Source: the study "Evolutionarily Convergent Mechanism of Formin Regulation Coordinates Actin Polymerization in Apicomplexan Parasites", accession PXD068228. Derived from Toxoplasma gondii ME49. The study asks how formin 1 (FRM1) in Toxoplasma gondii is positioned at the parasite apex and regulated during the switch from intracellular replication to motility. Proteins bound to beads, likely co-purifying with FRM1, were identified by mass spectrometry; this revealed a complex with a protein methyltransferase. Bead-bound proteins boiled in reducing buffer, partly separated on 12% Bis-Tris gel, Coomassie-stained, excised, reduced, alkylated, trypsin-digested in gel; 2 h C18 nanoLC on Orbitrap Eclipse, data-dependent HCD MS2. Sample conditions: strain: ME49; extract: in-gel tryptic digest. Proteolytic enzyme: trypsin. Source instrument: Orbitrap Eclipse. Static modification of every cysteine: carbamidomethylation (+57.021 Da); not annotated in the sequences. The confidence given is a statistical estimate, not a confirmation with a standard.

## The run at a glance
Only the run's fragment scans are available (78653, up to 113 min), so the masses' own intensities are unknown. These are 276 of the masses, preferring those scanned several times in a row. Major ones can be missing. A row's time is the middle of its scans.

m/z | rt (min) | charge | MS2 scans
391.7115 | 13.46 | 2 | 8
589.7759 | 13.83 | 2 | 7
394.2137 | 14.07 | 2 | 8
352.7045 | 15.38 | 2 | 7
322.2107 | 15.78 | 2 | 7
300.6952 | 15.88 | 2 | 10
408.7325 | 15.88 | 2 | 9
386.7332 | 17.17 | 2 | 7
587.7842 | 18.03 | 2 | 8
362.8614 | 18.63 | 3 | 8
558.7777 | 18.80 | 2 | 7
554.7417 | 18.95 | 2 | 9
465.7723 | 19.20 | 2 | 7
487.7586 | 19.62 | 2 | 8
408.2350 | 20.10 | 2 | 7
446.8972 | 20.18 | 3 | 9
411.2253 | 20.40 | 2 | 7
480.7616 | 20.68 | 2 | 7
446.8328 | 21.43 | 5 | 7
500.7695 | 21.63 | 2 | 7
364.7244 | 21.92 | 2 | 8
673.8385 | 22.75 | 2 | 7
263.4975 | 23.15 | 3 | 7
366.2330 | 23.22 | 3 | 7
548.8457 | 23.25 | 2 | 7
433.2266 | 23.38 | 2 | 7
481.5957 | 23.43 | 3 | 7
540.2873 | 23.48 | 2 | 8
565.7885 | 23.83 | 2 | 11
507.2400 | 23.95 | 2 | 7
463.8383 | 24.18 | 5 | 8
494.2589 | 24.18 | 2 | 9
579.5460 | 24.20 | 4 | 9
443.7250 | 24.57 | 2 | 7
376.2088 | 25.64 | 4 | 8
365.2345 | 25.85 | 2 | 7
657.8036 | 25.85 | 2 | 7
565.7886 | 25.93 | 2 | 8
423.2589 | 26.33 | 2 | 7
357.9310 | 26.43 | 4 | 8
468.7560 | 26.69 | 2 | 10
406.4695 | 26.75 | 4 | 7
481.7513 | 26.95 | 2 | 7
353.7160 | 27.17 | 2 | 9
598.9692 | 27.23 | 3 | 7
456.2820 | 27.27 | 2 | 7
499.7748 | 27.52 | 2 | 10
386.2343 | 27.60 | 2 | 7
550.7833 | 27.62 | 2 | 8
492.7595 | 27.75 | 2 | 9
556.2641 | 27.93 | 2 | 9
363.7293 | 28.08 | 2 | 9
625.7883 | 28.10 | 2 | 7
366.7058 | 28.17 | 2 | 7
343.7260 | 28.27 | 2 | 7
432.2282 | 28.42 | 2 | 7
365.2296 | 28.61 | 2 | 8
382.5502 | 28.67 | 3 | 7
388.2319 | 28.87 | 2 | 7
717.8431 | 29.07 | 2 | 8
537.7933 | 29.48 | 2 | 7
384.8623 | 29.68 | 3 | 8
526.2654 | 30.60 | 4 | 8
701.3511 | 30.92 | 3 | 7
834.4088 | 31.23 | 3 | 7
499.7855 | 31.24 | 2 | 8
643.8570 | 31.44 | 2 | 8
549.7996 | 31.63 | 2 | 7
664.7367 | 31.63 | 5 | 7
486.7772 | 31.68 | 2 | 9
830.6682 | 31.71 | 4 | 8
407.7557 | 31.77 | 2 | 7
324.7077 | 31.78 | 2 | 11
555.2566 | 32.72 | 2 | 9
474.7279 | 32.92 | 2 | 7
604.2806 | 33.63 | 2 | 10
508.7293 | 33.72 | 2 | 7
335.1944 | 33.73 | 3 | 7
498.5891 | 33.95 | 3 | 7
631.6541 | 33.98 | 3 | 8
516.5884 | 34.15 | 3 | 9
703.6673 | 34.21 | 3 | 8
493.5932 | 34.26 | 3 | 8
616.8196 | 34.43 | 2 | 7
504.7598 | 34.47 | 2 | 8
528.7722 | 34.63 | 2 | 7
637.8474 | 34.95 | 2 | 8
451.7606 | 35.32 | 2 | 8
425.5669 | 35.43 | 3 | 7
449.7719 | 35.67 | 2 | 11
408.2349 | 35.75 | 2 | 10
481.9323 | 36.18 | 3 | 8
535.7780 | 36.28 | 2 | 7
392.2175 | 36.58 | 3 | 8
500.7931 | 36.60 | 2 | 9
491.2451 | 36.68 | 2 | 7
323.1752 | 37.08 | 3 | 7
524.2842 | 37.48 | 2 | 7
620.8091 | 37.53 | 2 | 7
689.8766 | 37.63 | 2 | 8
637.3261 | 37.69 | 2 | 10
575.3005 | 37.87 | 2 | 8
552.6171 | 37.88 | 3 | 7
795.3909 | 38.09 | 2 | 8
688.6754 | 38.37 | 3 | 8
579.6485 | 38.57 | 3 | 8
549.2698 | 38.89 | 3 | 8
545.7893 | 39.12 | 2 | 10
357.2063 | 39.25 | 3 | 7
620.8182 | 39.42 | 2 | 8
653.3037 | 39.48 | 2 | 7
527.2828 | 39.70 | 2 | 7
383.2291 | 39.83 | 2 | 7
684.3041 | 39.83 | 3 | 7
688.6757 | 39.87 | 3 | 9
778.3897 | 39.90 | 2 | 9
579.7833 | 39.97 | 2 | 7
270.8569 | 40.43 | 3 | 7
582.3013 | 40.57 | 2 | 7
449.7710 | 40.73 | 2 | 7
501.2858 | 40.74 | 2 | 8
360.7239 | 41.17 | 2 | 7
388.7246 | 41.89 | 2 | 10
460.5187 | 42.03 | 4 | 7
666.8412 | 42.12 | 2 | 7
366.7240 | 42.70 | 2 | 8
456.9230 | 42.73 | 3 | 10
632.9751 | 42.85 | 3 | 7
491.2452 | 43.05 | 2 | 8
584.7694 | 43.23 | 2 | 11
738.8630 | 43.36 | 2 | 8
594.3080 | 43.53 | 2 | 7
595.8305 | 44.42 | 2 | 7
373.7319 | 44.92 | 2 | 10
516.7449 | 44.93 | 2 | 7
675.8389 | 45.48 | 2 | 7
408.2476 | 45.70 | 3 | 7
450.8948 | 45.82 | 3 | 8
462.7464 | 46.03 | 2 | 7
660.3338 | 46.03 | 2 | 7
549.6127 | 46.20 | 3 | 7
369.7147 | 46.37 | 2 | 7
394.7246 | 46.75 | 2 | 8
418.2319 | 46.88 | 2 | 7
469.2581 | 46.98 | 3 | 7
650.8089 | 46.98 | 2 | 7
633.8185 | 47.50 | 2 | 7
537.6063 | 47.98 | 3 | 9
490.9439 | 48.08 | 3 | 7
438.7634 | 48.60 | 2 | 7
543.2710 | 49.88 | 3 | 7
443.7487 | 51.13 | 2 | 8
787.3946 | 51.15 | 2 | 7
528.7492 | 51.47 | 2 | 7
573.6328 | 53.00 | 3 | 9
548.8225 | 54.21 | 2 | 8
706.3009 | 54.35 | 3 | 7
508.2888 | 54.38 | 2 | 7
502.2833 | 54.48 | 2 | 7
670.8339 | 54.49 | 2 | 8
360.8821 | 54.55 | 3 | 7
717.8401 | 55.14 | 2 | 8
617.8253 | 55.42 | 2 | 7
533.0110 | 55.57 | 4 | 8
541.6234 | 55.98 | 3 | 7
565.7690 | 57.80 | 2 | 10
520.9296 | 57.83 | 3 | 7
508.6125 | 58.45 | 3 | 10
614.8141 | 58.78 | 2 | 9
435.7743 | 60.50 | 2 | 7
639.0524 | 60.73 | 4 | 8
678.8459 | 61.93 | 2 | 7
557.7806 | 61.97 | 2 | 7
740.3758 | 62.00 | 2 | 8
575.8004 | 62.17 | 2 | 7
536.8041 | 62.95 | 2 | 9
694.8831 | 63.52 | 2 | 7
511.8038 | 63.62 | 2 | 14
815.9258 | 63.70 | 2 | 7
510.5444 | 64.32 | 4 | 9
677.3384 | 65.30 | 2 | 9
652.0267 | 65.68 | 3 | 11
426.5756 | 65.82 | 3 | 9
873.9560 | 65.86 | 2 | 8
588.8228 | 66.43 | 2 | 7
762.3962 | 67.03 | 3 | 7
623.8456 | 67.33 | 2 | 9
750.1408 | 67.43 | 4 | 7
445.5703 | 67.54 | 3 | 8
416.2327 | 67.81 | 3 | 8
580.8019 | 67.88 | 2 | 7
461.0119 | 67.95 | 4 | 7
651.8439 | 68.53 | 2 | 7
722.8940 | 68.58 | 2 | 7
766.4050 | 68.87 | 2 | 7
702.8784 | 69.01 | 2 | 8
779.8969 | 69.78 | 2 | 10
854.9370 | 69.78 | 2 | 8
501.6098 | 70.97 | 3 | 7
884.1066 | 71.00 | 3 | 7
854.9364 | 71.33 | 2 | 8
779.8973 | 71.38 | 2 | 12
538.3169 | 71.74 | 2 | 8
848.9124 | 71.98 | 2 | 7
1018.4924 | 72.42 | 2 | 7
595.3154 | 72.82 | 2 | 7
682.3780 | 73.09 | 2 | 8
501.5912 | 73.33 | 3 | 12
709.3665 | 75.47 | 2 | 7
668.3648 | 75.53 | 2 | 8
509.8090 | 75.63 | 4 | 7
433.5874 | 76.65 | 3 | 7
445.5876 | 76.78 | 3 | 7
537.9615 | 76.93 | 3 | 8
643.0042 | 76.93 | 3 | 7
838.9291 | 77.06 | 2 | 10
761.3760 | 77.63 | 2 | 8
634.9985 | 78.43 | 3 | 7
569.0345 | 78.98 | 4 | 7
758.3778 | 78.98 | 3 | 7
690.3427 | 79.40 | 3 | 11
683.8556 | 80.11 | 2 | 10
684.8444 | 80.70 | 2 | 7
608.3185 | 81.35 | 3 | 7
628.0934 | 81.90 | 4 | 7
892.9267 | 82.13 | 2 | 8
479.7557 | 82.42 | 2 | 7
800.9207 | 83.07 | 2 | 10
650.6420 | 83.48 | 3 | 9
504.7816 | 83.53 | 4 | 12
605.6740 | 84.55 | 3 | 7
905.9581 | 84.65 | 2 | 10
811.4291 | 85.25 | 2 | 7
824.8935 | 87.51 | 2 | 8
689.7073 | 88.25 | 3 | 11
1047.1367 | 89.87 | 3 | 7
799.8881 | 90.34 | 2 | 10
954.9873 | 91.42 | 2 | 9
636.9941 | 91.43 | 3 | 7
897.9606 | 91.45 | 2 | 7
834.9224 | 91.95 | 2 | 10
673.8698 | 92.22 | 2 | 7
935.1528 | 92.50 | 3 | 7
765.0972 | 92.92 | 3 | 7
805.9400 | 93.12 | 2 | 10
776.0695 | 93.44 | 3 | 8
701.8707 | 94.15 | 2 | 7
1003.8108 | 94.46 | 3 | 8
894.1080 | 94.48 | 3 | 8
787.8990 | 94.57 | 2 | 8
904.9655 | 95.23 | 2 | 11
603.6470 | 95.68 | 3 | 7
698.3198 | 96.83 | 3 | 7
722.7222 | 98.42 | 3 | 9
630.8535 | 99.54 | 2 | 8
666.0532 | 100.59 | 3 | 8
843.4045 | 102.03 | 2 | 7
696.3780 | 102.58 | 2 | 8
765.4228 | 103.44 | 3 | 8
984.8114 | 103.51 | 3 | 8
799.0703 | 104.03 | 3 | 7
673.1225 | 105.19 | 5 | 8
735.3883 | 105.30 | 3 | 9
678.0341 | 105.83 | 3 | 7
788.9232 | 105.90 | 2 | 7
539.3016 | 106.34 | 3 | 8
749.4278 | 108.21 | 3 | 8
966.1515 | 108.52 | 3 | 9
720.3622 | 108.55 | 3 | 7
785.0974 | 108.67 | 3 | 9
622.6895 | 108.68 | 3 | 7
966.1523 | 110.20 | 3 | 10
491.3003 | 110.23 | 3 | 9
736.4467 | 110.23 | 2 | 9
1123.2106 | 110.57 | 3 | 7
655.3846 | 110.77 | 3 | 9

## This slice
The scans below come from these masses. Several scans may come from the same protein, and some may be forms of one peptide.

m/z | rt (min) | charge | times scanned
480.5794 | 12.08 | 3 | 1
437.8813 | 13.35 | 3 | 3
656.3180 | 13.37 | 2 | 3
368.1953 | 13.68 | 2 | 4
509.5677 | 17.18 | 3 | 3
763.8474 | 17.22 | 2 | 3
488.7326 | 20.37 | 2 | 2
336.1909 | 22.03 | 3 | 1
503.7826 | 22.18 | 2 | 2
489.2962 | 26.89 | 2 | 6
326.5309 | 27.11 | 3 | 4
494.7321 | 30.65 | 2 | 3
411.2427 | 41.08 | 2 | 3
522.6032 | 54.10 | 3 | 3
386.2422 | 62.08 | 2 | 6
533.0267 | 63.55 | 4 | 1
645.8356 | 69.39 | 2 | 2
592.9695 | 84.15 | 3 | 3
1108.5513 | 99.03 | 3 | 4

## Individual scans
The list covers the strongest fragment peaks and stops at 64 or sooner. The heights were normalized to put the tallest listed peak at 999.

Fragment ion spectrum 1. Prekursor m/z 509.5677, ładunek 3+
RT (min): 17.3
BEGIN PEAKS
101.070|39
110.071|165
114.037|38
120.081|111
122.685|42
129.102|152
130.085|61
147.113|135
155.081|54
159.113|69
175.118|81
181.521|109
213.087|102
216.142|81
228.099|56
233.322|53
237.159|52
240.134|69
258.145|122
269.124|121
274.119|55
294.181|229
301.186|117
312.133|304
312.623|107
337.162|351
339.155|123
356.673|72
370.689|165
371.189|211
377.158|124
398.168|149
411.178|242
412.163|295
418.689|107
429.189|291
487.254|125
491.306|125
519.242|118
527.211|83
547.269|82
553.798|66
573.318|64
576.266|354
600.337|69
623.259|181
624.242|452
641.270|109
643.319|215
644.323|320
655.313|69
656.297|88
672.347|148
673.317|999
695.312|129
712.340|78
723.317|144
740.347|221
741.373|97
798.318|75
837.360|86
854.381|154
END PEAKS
Possible sequences:
#1 QYHPDVNPGNEEK | 0.99
Peak assignments:
  147.113 y1
  519.242 y4
  576.266 y5
  673.317 y6
  337.162 y6 2+
  429.189 b3
  641.270 b5
  854.381 b7
  129.102 y1-H2O
  130.085 y1-NH3
  258.145 y2-H2O
  656.297 y6-NH3
  274.119 b2-H2O
  411.178 b3-H2O
  412.163 b3-NH3
  623.259 b5-H2O
  624.242 b5-NH3
  312.133 b5-H2O 2+
  312.623 b5-NH3 2+
  723.317 b6-NH3
  837.360 b7-NH3
  418.689 b7-H2O 2+
  101.070 a1
  155.081 internal-PG
  213.087 internal-PD
  269.124 internal-NPG
  398.168 internal-PGNE
  527.211 internal-PGNEE
  110.071 imm(H)

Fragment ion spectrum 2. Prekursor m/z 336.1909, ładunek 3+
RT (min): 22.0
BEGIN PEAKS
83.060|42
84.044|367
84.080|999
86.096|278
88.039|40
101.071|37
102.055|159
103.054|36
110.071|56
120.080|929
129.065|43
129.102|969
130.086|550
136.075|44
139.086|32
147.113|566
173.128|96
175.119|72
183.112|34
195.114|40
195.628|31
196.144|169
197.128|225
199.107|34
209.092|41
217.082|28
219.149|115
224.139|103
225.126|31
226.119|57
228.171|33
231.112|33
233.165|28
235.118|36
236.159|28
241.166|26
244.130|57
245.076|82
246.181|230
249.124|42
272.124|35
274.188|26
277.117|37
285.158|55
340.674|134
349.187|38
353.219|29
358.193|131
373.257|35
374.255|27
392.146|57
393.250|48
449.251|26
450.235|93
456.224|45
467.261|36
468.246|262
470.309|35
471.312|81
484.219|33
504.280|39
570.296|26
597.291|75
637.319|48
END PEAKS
Possible sequences:
#1 QLKDEFVK | 0.99
Peak assignments:
  147.113 y1
  246.181 y2
  393.250 y3
  197.128 y3 2+
  637.319 y5
  129.102 y1-H2O
  130.086 y1-NH3
  228.171 y2-H2O
  504.280 y4-H2O
  224.139 b2-H2O
  225.126 b2-NH3
  353.219 b3-NH3
  467.261 b4-H2O
  468.246 b4-NH3
  597.291 b5-NH3
  101.071 a1
  217.082 internal-DE-CO
  244.130 internal-KD
  245.076 internal-DE
  249.124 internal-EF-CO
  277.117 internal-EF
  392.146 internal-DEF
  84.044 imm(E-H2O)
  84.080 imm(K-NH3)
  86.096 imm(L/I)
  88.039 imm(D)
  102.055 imm(E)
  120.080 imm(F)

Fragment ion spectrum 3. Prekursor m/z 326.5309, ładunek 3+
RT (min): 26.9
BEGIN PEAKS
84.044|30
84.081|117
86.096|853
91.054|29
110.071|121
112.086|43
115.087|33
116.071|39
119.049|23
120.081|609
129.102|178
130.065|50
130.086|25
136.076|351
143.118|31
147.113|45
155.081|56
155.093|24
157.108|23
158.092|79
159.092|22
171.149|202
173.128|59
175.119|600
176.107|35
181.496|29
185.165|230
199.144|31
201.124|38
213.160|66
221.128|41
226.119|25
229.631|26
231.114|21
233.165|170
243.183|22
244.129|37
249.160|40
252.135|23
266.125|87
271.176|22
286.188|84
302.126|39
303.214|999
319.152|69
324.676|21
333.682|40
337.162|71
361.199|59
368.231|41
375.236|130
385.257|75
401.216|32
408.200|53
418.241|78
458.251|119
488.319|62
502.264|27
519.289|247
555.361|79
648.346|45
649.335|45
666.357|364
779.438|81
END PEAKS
Possible sequences:
#1 VVLFTDKR | 0.99
Peak assignments:
  175.119 y1
  303.214 y2
  418.241 y3
  519.289 y4
  666.357 y5
  333.682 y5 2+
  779.438 y6
  199.144 b2
  157.108 y1-H2O
  158.092 y1-NH3
  286.188 y2-NH3
  401.216 y3-NH3
  502.264 y4-NH3
  648.346 y5-H2O
  649.335 y5-NH3
  324.676 y5-H2O 2+
  171.149 a2
  185.165 internal-VL-CO
  213.160 internal-VL
  244.129 internal-DK
  84.081 imm(K-NH3)
  86.096 imm(L/I)
  112.086 imm(R-NH3)
  120.081 imm(F)

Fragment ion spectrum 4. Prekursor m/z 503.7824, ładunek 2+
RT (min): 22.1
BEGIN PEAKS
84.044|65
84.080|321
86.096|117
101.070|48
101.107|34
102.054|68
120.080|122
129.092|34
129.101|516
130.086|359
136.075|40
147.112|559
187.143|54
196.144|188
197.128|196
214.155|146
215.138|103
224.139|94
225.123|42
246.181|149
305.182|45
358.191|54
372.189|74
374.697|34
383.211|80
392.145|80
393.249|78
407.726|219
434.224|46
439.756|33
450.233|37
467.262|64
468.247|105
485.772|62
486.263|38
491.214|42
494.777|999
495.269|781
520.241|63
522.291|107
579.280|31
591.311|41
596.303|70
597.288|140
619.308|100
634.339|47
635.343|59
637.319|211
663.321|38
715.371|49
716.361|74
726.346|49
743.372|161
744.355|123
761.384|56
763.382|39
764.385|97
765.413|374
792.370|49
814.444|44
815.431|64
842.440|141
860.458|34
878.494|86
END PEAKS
The same neutral mass as scan 2, in a different charge state and at about the same time. Recurring here: scan 2's y1, y2, y3 and y5.
Possible sequences:
#1 QLKDEFVK | 0.99
Peak assignments:
  147.112 y1
  246.181 y2
  393.249 y3
  522.291 y4
  637.319 y5
  765.413 y6
  383.211 y6 2+
  878.494 y7
  439.756 y7 2+
  761.384 b6
  860.458 b7
  129.101 y1-H2O
  130.086 y1-NH3
  619.308 y5-H2O
  374.697 y6-NH3 2+
  224.139 b2-H2O
  225.123 b2-NH3
  467.262 b4-H2O
  468.247 b4-NH3
  596.303 b5-H2O
  597.288 b5-NH3
  743.372 b6-H2O
  744.355 b6-NH3
  372.189 b6-H2O 2+
  842.440 b7-H2O
  101.070 a1
  214.155 a2
  494.777 precursor-H2O 2+
  495.269 precursor-NH3 2+
  392.145 internal-DEF
  491.214 internal-DEFV
  520.241 internal-KDEF
  84.044 imm(E-H2O)
  84.080 imm(K-NH3)
  86.096 imm(L/I)
  101.107 imm(K)
  102.054 imm(E)
  120.080 imm(F)
Probable co-eluting peptide: EIESIESAK (2+, m/z 503.26): y3 305.182, y4 434.224, y6 634.339, y7 763.382

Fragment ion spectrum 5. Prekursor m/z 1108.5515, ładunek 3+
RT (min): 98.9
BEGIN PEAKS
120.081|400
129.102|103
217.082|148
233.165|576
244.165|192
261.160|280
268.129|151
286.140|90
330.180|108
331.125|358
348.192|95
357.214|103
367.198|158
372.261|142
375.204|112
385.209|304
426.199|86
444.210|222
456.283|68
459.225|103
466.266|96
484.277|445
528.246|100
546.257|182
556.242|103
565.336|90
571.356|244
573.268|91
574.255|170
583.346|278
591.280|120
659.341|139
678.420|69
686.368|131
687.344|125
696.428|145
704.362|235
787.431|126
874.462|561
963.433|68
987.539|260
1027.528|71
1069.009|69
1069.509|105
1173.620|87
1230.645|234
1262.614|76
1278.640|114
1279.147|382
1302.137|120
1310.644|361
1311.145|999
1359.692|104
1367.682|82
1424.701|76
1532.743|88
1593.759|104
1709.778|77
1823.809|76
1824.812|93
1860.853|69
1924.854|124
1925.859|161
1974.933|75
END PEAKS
Possible sequences:
#1 FLSENLPSTVVVLTDDSM[Oxidation]EGWISTDAQKPK | 0.99
Peak assignments:
  244.165 y2
  372.261 y3
  571.356 y5
  787.431 y7
  874.462 y8
  987.539 y9
  1173.620 y10
  1230.645 y11
  1359.692 y12
  1593.759 y14
  1823.809 y16
  1924.854 y17
  1069.009 y19 2+
  1310.644 y24 2+
  261.160 b2
  348.192 b3
  591.280 b5
  704.362 b6
  129.102 y1-H2O
  1860.853 y17-CH4SO
  1278.640 y24-CH4SO 2+
  1302.137 y24-NH3 2+
  330.180 b3-H2O
  459.225 b4-H2O
  573.268 b5-H2O
  574.255 b5-NH3
  233.165 a2
  217.082 internal-SE
  268.129 internal-PST-H2O
  286.140 internal-PST
  331.125 internal-SEN
  385.209 internal-PSTV
  444.210 internal-LSEN
  484.277 internal-PSTVV
  583.346 internal-PSTVVV
  120.081 imm(F)
  1069.509 y19 2+ iso1
  1311.145 y24 2+ iso1
  1824.812 y16 iso1
  1925.859 y17 iso1

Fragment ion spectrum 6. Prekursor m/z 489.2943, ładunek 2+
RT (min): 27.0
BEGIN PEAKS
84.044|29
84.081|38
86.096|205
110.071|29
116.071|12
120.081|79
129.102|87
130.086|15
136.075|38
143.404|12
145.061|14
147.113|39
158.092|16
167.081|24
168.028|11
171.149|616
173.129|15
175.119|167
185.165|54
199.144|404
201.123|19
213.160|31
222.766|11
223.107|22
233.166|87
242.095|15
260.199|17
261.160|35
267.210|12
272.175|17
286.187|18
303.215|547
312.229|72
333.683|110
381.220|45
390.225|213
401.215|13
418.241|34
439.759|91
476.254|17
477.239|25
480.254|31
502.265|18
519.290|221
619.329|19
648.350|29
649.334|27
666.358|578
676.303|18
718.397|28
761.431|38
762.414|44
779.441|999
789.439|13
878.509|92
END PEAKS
The same neutral mass as scan 3, at another charge and at about the same time. Recurring here: scan 3's b2, y1, y2, y3, y4, y5, y5 2+ and y6.
Possible sequences:
#1 VVLFTDKR | 0.99
Peak assignments:
  175.119 y1
  303.215 y2
  418.241 y3
  519.290 y4
  666.358 y5
  333.683 y5 2+
  779.441 y6
  390.225 y6 2+
  878.509 y7
  439.759 y7 2+
  199.144 b2
  312.229 b3
  158.092 y1-NH3
  286.187 y2-NH3
  401.215 y3-NH3
  502.265 y4-NH3
  648.350 y5-H2O
  649.334 y5-NH3
  761.431 y6-H2O
  762.414 y6-NH3
  381.220 y6-H2O 2+
  171.149 a2
  185.165 internal-VL-CO
  213.160 internal-VL
  233.166 internal-LF-CO
  261.160 internal-LF
  84.081 imm(K-NH3)
  86.096 imm(L/I)
  120.081 imm(F)

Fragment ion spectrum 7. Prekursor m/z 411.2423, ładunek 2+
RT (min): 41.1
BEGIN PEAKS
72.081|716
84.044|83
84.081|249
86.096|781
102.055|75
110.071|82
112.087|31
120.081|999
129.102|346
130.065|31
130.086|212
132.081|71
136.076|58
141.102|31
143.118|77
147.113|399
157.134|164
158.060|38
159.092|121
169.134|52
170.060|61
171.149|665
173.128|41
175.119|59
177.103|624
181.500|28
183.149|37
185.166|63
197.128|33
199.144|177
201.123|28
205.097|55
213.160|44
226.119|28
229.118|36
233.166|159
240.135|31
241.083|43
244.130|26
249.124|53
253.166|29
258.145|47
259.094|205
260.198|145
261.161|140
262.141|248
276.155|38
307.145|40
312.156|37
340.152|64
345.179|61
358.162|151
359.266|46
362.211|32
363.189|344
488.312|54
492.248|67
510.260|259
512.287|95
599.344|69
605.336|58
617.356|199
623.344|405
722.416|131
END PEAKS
Compared with scan 3, the neutral mass is about 156.10 Da lighter. Shared peaks include scan 3's b2. Moved by the same mass: scan 3's y2 to 147.113 (y1 here), y3 to 262.141 (y2 here), y4 to 363.189 (y3 here), y5 to 510.260 (y4 here), y6 to 623.344 (y5 here).
Possible sequences:
#1 VVLFTDK | 0.99
Peak assignments:
  147.113 y1
  262.141 y2
  363.189 y3
  510.260 y4
  623.344 y5
  722.416 y6
  199.144 b2
  129.102 y1-H2O
  130.086 y1-NH3
  244.130 y2-H2O
  345.179 y3-H2O
  492.248 y4-H2O
  605.336 y5-H2O
  171.149 a2
  185.166 internal-VL-CO
  213.160 internal-VL
  233.166 internal-LF-CO
  249.124 internal-FT
  261.161 internal-LF
  362.211 internal-LFT
  72.081 imm(V)
  84.081 imm(K-NH3)
  86.096 imm(L/I)
  120.081 imm(F)

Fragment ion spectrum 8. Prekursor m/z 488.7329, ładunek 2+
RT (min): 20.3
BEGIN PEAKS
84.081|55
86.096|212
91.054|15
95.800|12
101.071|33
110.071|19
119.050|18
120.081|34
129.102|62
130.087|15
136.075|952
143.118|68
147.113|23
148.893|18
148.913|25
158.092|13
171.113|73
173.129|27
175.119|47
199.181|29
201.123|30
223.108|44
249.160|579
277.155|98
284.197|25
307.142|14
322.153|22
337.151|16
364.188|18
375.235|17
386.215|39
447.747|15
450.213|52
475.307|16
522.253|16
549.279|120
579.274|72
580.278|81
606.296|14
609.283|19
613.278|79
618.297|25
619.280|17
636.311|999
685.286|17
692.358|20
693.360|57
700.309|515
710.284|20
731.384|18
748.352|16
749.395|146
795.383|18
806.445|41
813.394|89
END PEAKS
Possible sequences:
#1 YLSYQM[Oxidation]R | 0.99
Peak assignments:
  175.119 y1
  322.153 y2
  450.213 y3
  613.278 y4
  307.142 y4 2+
  700.309 y5
  813.394 y6
  277.155 b2
  364.188 b3
  158.092 y1-NH3
  386.215 y3-CH4SO
  549.279 y4-CH4SO
  636.311 y5-CH4SO
  749.395 y6-CH4SO
  795.383 y6-H2O
  249.160 a2
  173.129 internal-LS-CO
  201.123 internal-LS
  86.096 imm(L/I)
  101.071 imm(Q)
  136.075 imm(Y)
Probable co-eluting peptide: AVLLGSSGSGK (2+, m/z 488.28): y1 147.113, b2 171.113, b3 284.197, y6 522.253, y7 579.274, y8 692.358

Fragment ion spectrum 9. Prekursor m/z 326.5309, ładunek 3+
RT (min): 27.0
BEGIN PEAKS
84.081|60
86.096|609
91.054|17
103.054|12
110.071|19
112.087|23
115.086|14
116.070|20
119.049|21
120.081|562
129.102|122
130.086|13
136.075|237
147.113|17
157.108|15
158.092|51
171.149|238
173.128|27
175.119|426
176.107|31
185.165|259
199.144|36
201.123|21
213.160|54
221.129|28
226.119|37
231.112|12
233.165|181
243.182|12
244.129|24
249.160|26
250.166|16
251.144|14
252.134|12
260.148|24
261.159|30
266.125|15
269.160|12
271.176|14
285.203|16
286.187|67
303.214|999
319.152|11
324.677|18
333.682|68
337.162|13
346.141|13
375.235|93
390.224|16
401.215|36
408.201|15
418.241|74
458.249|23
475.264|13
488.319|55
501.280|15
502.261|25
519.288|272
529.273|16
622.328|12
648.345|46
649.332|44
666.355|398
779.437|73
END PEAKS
Same precursor as scan 3 and at about the same time. Shared peaks include that scan's b2, y1, y2, y3, y4, y5, y5 2+ and y6.
Possible sequences:
#1 VVLFTDKR | 0.99
Peak assignments:
  175.119 y1
  303.214 y2
  418.241 y3
  519.288 y4
  260.148 y4 2+
  666.355 y5
  333.682 y5 2+
  779.437 y6
  390.224 y6 2+
  199.144 b2
  157.108 y1-H2O
  158.092 y1-NH3
  285.203 y2-H2O
  286.187 y2-NH3
  401.215 y3-NH3
  501.280 y4-H2O
  502.261 y4-NH3
  251.144 y4-H2O 2+
  648.345 y5-H2O
  649.332 y5-NH3
  324.677 y5-H2O 2+
  171.149 a2
  185.165 internal-VL-CO
  213.160 internal-VL
  233.165 internal-LF-CO
  244.129 internal-DK
  261.159 internal-LF
  84.081 imm(K-NH3)
  86.096 imm(L/I)
  112.087 imm(R-NH3)
  120.081 imm(F)

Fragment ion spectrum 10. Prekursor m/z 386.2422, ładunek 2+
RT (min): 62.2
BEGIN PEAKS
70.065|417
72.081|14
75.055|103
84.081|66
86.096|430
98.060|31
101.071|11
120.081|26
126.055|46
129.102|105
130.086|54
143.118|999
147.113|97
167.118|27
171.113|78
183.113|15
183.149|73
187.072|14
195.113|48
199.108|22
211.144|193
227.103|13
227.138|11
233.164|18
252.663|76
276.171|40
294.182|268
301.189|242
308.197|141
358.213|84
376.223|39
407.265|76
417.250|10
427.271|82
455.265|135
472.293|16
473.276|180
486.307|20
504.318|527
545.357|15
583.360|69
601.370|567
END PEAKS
Possible sequences:
#1 GIPPLFK | 0.99
Peak assignments:
  147.113 y1
  294.182 y2
  407.265 y3
  504.318 y4
  252.663 y4 2+
  601.370 y5
  301.189 y5 2+
  171.113 b2
  129.102 y1-H2O
  130.086 y1-NH3
  276.171 y2-H2O
  486.307 y4-H2O
  143.118 a2
  167.118 internal-PP-CO
  183.149 internal-IP-CO
  195.113 internal-PP
  211.144 internal-IP
  308.197 internal-IPP
  358.213 internal-PLF
  455.265 internal-PPLF
  70.065 imm(P)
  84.081 imm(K-NH3)
  86.096 imm(L/I)
  120.081 imm(F)

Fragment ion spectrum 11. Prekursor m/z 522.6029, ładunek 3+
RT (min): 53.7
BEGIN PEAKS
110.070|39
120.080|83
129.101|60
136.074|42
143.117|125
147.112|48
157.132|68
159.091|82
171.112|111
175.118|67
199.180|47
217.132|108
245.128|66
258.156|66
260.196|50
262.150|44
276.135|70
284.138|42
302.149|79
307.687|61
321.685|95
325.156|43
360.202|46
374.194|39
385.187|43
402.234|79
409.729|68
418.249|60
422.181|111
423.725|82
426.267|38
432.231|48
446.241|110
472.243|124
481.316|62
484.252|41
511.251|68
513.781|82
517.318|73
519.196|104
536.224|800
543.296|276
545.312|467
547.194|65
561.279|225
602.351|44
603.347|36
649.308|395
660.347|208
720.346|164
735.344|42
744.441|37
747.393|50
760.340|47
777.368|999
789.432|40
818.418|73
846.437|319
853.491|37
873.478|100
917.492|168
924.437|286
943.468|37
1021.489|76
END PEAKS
Possible sequences:
#1 M[Oxidation]KGIVPFGAINCSR | 0.99
Peak assignments:
  175.118 y1
  262.150 y2
  422.181 y3
  536.224 y4
  649.308 y5
  325.156 y5 2+
  720.346 y6
  777.368 y7
  924.437 y8
  1021.489 y9
  511.251 y9 2+
  276.135 b2
  446.241 b4
  545.312 b5
  321.685 b6 2+
  789.432 b7
  423.725 b8 2+
  917.492 b9
  245.128 y2-NH3
  519.196 y4-NH3
  760.340 y7-NH3
  481.316 b5-CH4SO
  853.491 b9-CH4SO
  418.249 a4
  517.318 a5
  143.117 internal-GI-CO
  171.112 internal-GI
  302.149 internal-PFG
  120.080 imm(F)

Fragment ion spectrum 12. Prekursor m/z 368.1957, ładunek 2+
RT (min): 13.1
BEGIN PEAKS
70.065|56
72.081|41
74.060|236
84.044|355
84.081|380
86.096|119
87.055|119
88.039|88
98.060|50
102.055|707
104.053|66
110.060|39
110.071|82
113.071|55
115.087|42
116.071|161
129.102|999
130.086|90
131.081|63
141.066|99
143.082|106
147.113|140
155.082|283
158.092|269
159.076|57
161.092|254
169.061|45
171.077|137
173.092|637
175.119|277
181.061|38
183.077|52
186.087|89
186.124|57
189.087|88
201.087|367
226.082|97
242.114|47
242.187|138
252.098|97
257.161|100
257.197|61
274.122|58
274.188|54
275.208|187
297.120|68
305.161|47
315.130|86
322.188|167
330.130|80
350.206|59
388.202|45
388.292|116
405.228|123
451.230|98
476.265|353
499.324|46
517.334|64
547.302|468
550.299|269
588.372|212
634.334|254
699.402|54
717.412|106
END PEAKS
Possible sequences:
#1 TSAAMVR | 0.99
Peak assignments:
  175.119 y1
  274.188 y2
  405.228 y3
  476.265 y4
  547.302 y5
  634.334 y6
  189.087 b2
  158.092 y1-NH3
  257.161 y2-NH3
  388.202 y3-NH3
  171.077 b2-H2O
  242.114 b3-H2O
  74.060 a1
  161.092 a2
  274.122 internal-AAM
  72.081 imm(V)
  104.053 imm(M)
Probable co-eluting peptide: AENAEAELKK (3+, m/z 368.20): y1 147.113, b2 201.087, y2 275.208, b3 315.130, y3 388.292, y4 517.334, y5 588.372, y6 717.412

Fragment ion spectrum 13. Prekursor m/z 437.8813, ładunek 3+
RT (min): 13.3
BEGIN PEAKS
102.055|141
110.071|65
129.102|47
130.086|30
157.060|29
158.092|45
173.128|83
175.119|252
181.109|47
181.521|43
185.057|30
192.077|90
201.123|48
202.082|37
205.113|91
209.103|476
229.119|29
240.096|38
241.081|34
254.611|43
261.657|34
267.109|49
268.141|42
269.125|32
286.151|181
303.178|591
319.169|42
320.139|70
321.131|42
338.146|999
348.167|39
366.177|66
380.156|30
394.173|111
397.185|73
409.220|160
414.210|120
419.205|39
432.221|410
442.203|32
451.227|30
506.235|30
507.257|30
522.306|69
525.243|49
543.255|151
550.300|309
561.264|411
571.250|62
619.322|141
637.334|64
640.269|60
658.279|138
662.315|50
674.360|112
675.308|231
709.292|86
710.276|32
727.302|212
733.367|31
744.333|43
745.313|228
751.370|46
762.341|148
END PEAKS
Possible sequences:
#1 AHEVLSNEEQR | 0.99
Peak assignments:
  175.119 y1
  303.178 y2
  432.221 y3
  561.264 y4
  675.308 y5
  762.341 y6
  209.103 b2
  338.146 b3
  550.300 b5
  637.334 b6
  319.169 b6 2+
  751.370 b7
  158.092 y1-NH3
  286.151 y2-NH3
  414.210 y3-H2O
  543.255 y4-H2O
  658.279 y5-NH3
  744.333 y6-H2O
  745.313 y6-NH3
  320.139 b3-H2O
  419.205 b4-H2O
  619.322 b6-H2O
  733.367 b7-H2O
  181.109 a2
  522.306 a5
  173.128 internal-LS-CO
  201.123 internal-LS
  202.082 internal-SN
  229.119 internal-EV
  267.109 internal-HE
  348.167 internal-HEV-H2O
  366.177 internal-HEV
  102.055 imm(E)
  110.071 imm(H)

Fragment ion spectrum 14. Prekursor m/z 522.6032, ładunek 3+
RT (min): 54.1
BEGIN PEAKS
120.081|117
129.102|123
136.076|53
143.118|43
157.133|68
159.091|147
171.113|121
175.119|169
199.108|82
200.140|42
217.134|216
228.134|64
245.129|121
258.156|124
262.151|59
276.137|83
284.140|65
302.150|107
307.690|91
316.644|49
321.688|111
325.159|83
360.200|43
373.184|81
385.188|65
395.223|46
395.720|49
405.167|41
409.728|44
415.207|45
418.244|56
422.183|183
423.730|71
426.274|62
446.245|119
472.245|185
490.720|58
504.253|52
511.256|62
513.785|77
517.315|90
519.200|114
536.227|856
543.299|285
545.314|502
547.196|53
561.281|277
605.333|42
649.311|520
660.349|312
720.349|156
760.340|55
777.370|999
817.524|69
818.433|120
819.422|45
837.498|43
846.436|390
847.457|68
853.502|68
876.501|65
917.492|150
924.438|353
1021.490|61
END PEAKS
Same precursor as scan 11 and at about the same time. Recurring here: scan 11's y4, y5, y5 2+, y6, y7, y8, y9 and y9 2+.
Possible sequences:
#1 M[Oxidation]KGIVPFGAINCSR | 0.99
Peak assignments:
  175.119 y1
  262.151 y2
  422.183 y3
  536.227 y4
  649.311 y5
  325.159 y5 2+
  720.349 y6
  777.370 y7
  924.438 y8
  1021.490 y9
  511.256 y9 2+
  276.137 b2
  446.245 b4
  545.314 b5
  321.688 b6 2+
  395.223 b7 2+
  423.730 b8 2+
  917.492 b9
  245.129 y2-NH3
  519.200 y4-NH3
  316.644 y5-NH3 2+
  760.340 y7-NH3
  517.315 a5
  143.118 internal-GI-CO
  171.113 internal-GI
  200.140 internal-IN-CO
  228.134 internal-IN
  302.150 internal-PFG
  120.081 imm(F)

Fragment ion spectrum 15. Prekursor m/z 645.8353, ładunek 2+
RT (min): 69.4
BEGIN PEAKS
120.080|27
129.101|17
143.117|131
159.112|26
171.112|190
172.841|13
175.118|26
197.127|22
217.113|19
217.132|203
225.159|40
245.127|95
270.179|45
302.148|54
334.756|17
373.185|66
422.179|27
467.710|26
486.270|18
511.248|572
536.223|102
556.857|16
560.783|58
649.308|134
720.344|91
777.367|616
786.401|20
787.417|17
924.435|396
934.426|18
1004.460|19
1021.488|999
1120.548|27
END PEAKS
Against scan 11, the neutral mass is about 275.13 Da lighter. Recurring here: scan 11's y3, y4, y5, y6, y7, y8, y9 and y9 2+. Shifted by that mass: scan 11's b4 to 171.112 (b2 here), b5 to 270.179 (b3 here).
Possible sequences:
#1 GIVPFGAINCSR | 0.99
Peak assignments:
  175.118 y1
  422.179 y3
  536.223 y4
  649.308 y5
  720.344 y6
  777.367 y7
  924.435 y8
  1021.488 y9
  511.248 y9 2+
  1120.548 y10
  560.783 y10 2+
  171.112 b2
  270.179 b3
  245.127 y2-NH3
  1004.460 y9-NH3
  143.117 a2
  197.127 internal-VP
  302.148 internal-PFG
  373.185 internal-PFGA
  486.270 internal-PFGAI
  120.080 imm(F)

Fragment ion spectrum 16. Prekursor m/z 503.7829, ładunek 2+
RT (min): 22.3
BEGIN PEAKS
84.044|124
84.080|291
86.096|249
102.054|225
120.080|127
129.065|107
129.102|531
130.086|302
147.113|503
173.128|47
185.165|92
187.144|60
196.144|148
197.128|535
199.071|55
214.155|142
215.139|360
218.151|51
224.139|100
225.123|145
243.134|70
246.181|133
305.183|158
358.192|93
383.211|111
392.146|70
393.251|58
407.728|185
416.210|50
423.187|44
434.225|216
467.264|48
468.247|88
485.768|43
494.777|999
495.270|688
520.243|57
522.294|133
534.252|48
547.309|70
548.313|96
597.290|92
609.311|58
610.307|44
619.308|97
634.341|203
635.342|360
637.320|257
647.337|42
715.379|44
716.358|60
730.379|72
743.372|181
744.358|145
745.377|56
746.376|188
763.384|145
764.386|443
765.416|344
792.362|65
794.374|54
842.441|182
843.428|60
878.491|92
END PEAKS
Same neutral mass as scan 2, at another charge and at about the same time. Recurring here: that scan's y1, y2, y3 and y5.
Possible sequences:
#1 QLKDEFVK | 0.99
Peak assignments:
  147.113 y1
  246.181 y2
  393.251 y3
  522.294 y4
  637.320 y5
  765.416 y6
  383.211 y6 2+
  878.491 y7
  129.102 y1-H2O
  130.086 y1-NH3
  619.308 y5-H2O
  224.139 b2-H2O
  225.123 b2-NH3
  467.264 b4-H2O
  468.247 b4-NH3
  597.290 b5-NH3
  743.372 b6-H2O
  744.358 b6-NH3
  842.441 b7-H2O
  843.428 b7-NH3
  214.155 a2
  494.777 precursor-H2O 2+
  495.270 precursor-NH3 2+
  392.146 internal-DEF
  520.243 internal-KDEF
  84.044 imm(E-H2O)
  84.080 imm(K-NH3)
  86.096 imm(L/I)
  102.054 imm(E)
  120.080 imm(F)
Probable co-eluting peptide: EIESIESAK (2+, m/z 503.26): y2 218.151, b2 243.134, y3 305.183, y4 434.225, y5 547.309, y6 634.341, y7 763.384

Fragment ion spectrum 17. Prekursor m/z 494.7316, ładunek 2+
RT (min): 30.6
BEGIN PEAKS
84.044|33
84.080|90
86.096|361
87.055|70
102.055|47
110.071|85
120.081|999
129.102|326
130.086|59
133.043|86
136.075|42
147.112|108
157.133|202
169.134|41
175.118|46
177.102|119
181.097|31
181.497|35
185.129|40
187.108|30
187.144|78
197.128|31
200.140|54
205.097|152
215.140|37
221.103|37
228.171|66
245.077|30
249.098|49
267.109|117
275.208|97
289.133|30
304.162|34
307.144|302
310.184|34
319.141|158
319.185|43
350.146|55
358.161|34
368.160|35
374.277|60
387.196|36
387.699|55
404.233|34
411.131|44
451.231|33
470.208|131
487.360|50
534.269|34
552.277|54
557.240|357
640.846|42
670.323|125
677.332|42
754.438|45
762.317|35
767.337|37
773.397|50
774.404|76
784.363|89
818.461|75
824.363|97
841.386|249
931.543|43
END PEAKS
Possible sequences:
#1 FGNISYCK | 0.99
Peak assignments:
  147.112 y1
  307.144 y2
  470.208 y3
  557.240 y4
  670.323 y5
  784.363 y6
  841.386 y7
  205.097 b2
  319.141 b3
  129.102 y1-H2O
  130.086 y1-NH3
  289.133 y2-H2O
  767.337 y6-NH3
  824.363 y7-NH3
  177.102 a2
  411.131 internal-SYC
  84.080 imm(K-NH3)
  86.096 imm(L/I)
  87.055 imm(N)
  120.081 imm(F)
  133.043 imm(C(cam))
  136.075 imm(Y)

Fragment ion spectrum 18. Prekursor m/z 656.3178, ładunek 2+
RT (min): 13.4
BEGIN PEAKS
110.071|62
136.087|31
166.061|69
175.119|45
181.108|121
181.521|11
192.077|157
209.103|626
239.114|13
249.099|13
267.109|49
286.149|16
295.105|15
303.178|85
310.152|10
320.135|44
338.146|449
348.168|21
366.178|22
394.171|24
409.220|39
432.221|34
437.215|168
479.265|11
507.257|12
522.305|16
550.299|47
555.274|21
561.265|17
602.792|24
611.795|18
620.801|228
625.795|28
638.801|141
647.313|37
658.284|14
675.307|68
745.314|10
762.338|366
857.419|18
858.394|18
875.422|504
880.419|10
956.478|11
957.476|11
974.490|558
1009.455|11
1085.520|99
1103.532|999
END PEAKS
Same neutral mass as scan 13, at another charge and at about the same time. The peaks in common include scan 13's b3, b5, y1, y2, y3, y4, y5 and y6.
Possible sequences:
#1 AHEVLSNEEQR | 0.99
Peak assignments:
  175.119 y1
  303.178 y2
  432.221 y3
  561.265 y4
  675.307 y5
  762.338 y6
  875.422 y7
  974.490 y8
  1103.532 y9
  620.801 y10 2+
  209.103 b2
  338.146 b3
  437.215 b4
  550.299 b5
  880.419 b8
  1009.455 b9
  286.149 y2-NH3
  658.284 y5-NH3
  745.314 y6-NH3
  857.419 y7-H2O
  858.394 y7-NH3
  956.478 y8-H2O
  1085.520 y9-H2O
  611.795 y10-H2O 2+
  320.135 b3-H2O
  181.108 a2
  310.152 a3
  409.220 a4
  522.305 a5
  647.313 precursor-H2O 2+
  239.114 internal-HE-CO
  249.099 internal-HE-H2O
  267.109 internal-HE
  348.168 internal-HEV-H2O
  366.178 internal-HEV
  479.265 internal-HEVL
  110.071 imm(H)
  957.476 y8-H2O iso1

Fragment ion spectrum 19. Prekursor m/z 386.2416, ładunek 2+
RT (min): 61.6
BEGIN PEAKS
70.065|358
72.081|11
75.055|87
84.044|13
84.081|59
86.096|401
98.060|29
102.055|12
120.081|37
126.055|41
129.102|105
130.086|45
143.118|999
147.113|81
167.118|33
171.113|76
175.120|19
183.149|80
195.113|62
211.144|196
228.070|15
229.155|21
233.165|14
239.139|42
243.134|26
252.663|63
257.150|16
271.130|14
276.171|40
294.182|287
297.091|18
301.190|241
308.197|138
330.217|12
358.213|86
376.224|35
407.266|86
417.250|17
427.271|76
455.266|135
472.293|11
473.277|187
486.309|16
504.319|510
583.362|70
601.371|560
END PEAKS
The same precursor as scan 10. Recurring here: that scan's b2, y1, y2, y3, y4, y4 2+, y5 and y5 2+.
Possible sequences:
#1 GIPPLFK | 0.99
Peak assignments:
  147.113 y1
  294.182 y2
  407.266 y3
  504.319 y4
  252.663 y4 2+
  601.371 y5
  301.190 y5 2+
  171.113 b2
  129.102 y1-H2O
  130.086 y1-NH3
  276.171 y2-H2O
  486.309 y4-H2O
  143.118 a2
  167.118 internal-PP-CO
  183.149 internal-IP-CO
  195.113 internal-PP
  211.144 internal-IP
  308.197 internal-IPP
  358.213 internal-PLF
  455.266 internal-PPLF
  70.065 imm(P)
  84.081 imm(K-NH3)
  86.096 imm(L/I)
  120.081 imm(F)

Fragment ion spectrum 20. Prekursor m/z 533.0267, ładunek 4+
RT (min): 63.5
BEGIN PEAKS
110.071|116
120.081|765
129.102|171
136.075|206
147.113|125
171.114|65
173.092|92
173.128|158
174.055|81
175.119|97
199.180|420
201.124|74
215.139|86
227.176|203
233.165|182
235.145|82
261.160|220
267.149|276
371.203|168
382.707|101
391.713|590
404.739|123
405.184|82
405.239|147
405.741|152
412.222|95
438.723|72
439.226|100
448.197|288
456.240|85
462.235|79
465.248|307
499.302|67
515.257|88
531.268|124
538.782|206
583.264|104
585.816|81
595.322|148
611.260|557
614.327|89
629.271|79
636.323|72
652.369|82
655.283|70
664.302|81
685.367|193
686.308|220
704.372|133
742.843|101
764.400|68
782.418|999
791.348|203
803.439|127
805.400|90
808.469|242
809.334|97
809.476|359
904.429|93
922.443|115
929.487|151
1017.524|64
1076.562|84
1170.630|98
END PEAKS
Possible sequences:
#1 EAQHYPTLLFFPADKHSK | 0.99
Peak assignments:
  147.113 y1
  371.203 y3
  499.302 y4
  614.327 y5
  685.367 y6
  782.418 y7
  391.713 y7 2+
  929.487 y8
  465.248 y8 2+
  1076.562 y9
  538.782 y9 2+
  595.322 y10 2+
  629.271 b5
  129.102 y1-H2O
  764.400 y7-H2O
  382.707 y7-H2O 2+
  456.240 y8-H2O 2+
  448.197 b4-H2O
  611.260 b5-H2O
  405.184 b7-H2O 2+
  922.443 b8-H2O
  173.092 a2
  199.180 internal-LL-CO
  215.139 internal-TL
  227.176 internal-LL
  233.165 internal-LF-CO
  261.160 internal-LF
  412.222 internal-PADK
  110.071 imm(H)
  120.081 imm(F)
  136.075 imm(Y)

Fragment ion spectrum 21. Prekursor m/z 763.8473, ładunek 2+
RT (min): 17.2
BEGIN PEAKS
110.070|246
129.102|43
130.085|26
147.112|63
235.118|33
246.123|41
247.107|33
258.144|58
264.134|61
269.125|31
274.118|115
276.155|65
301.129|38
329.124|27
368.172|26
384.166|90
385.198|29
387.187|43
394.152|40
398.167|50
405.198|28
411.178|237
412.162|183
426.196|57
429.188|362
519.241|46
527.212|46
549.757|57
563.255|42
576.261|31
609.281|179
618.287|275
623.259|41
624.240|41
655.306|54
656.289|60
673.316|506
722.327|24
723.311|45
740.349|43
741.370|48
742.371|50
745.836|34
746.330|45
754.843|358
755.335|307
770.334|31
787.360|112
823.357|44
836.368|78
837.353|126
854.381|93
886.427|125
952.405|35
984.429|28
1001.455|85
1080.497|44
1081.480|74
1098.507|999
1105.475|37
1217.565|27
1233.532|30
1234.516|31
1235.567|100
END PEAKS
The same neutral mass as scan 1, in a different charge state and at about the same time. Recurring here: that scan's b3, b7, y1, y4, y5 and y6.
Possible sequences:
#1 QYHPDVNPGNEEK | 0.99
Peak assignments:
  147.112 y1
  276.155 y2
  405.198 y3
  519.241 y4
  576.261 y5
  673.316 y6
  787.360 y7
  886.427 y8
  1001.455 y9
  1098.507 y10
  549.757 y10 2+
  1235.567 y11
  618.287 y11 2+
  429.188 b3
  854.381 b7
  129.102 y1-H2O
  130.085 y1-NH3
  258.144 y2-H2O
  387.187 y3-H2O
  655.306 y6-H2O
  656.289 y6-NH3
  770.334 y7-NH3
  984.429 y9-NH3
  1080.497 y10-H2O
  1081.480 y10-NH3
  1217.565 y11-H2O
  609.281 y11-H2O 2+
  274.118 b2-H2O
  411.178 b3-H2O
  412.162 b3-NH3
  623.259 b5-H2O
  624.240 b5-NH3
  722.327 b6-H2O
  723.311 b6-NH3
  836.368 b7-H2O
  837.353 b7-NH3
  1105.475 b10-NH3
  1233.532 b11-H2O
  1234.516 b11-NH3
  264.134 a2
  754.843 precursor-H2O 2+
  755.335 precursor-NH3 2+
  235.118 internal-HP
  269.125 internal-NPG
  301.129 internal-YH
  398.167 internal-PGNE
  426.196 internal-PDVN
  527.212 internal-PGNEE
  110.070 imm(H)

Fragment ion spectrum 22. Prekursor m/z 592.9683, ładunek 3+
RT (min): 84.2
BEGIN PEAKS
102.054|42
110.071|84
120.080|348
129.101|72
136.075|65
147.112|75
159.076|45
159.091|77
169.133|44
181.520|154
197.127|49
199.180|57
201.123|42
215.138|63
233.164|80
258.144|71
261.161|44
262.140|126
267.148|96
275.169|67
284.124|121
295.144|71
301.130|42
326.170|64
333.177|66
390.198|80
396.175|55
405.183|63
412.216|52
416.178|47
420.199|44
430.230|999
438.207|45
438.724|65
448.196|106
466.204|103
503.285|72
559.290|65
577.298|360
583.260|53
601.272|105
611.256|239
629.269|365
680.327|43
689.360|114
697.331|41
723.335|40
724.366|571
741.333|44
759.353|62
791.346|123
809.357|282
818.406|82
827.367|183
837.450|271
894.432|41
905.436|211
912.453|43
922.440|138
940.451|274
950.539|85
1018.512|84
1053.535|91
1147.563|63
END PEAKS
Against scan 20, the neutral mass is about 352.19 Da lighter. The peaks in common include scan 20's b5 and y1. Moved by the same mass: that scan's y5 to 262.140 (y2 here), y6 to 333.177 (y3 here), y7 to 430.230 (y4 here), y8 to 577.298 (y5 here), y9 to 724.366 (y6 here).
Possible sequences:
#1 EAQHYPTLLFFPADK | 0.99
Peak assignments:
  147.112 y1
  262.140 y2
  333.177 y3
  430.230 y4
  577.298 y5
  724.366 y6
  837.450 y7
  950.539 y8
  466.204 b4
  629.269 b5
  827.367 b7
  940.451 b8
  1053.535 b9
  129.101 y1-H2O
  412.216 y4-H2O
  559.290 y5-H2O
  448.196 b4-H2O
  611.256 b5-H2O
  809.357 b7-H2O
  405.183 b7-H2O 2+
  922.440 b8-H2O
  102.054 a1
  438.207 a4
  601.272 a5
  912.453 a8
  197.127 internal-TL-H2O
  215.138 internal-TL
  233.164 internal-LF-CO
  261.161 internal-LF
  267.148 internal-FF-CO
  284.124 internal-PAD
  295.144 internal-FF
  301.130 internal-HY
  110.071 imm(H)
  120.080 imm(F)
  136.075 imm(Y)

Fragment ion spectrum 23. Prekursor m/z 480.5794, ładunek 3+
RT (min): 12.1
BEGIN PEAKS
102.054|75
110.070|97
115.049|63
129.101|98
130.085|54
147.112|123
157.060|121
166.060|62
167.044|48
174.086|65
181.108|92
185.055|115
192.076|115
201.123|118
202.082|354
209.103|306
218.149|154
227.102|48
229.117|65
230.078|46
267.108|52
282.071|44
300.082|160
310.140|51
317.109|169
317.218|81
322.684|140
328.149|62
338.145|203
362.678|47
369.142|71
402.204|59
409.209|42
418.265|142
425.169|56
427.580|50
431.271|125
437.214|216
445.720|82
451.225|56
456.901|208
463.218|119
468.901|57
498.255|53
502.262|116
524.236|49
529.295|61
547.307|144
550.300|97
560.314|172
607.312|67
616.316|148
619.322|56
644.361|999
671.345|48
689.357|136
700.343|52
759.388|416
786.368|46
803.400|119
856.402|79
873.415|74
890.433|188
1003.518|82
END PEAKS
Relative to scan 13, the neutral mass is about 128.09 Da heavier. Recurring here: scan 13's b2, b3 and b5. Moved by the same mass: that scan's y2 to 431.271 (y3 here), y3 to 560.314 (y4 here), y4 to 689.357 (y5 here), y5 to 803.400 (y6 here), y6 to 890.433 (y7 here).
Possible sequences:
#1 AHEVLSNEEQRK | 0.99
Peak assignments:
  147.112 y1
  431.271 y3
  560.314 y4
  689.357 y5
  803.400 y6
  402.204 y6 2+
  890.433 y7
  445.720 y7 2+
  1003.518 y8
  502.262 y8 2+
  616.316 y10 2+
  456.901 y11 3+
  209.103 b2
  338.145 b3
  437.214 b4
  550.300 b5
  129.101 y1-H2O
  130.085 y1-NH3
  671.345 y5-H2O
  786.368 y6-NH3
  607.312 y10-H2O 2+
  619.322 b6-H2O
  181.108 a2
  102.054 imm(E)
  110.070 imm(H)

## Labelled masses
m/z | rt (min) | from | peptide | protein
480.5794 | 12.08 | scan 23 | AHEVLSNEEQRK | Thioredoxin domain-containing protein (S8F2N8)
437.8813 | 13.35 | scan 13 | AHEVLSNEEQR | Thioredoxin domain-containing protein (S8F2N8)
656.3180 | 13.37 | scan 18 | AHEVLSNEEQR | Thioredoxin domain-containing protein (S8F2N8)
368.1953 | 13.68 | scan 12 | TSAAMVR | Thioredoxin domain-containing protein (S8F2N8)
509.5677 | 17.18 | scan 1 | QYHPDVNPGNEEK | Thioredoxin domain-containing protein (S8F2N8)
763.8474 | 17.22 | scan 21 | QYHPDVNPGNEEK | Thioredoxin domain-containing protein (S8F2N8)
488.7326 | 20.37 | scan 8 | YLSYQM[Oxidation]R | Thioredoxin domain-containing protein (S8F2N8)
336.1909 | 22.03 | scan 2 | QLKDEFVK | Thioredoxin domain-containing protein (S8F2N8)
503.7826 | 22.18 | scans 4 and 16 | QLKDEFVK | Thioredoxin domain-containing protein (S8F2N8)
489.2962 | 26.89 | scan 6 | VVLFTDKR | Thioredoxin domain-containing protein (S8F2N8)
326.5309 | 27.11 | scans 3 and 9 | VVLFTDKR | Thioredoxin domain-containing protein (S8F2N8)
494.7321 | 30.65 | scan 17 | FGNISYCK | Thioredoxin domain-containing protein (S8F2N8)
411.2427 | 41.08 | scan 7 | VVLFTDK | Thioredoxin domain-containing protein (S8F2N8)
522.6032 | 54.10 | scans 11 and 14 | M[Oxidation]KGIVPFGAINCSR | Thioredoxin domain-containing protein (S8F2N8)
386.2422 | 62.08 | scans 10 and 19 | GIPPLFK | Thioredoxin domain-containing protein (S8F2N8)
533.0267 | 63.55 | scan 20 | EAQHYPTLLFFPADKHSK | Thioredoxin domain-containing protein (S8F2N8)
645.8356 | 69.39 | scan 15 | GIVPFGAINCSR | Thioredoxin domain-containing protein (S8F2N8)
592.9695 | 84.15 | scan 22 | EAQHYPTLLFFPADK | Thioredoxin domain-containing protein (S8F2N8)
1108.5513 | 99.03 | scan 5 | FLSENLPSTVVVLTDDSM[Oxidation]EGWISTDAQKPK | Thioredoxin domain-containing protein (S8F2N8)

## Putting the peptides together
- Scans 1, 2, 3, 4, 5, 6, 7, 8, 9, 10, 11, 12, 13, 14, 15, 16, 17, 18, 19, 20, 21, 22 and 23: 15 peptides of Thioredoxin domain-containing protein (TGME49_204480, S8F2N8). These scans cover residues 150-162, 169-180, 307-314, 319-358 and 367-425 of its 659 residues.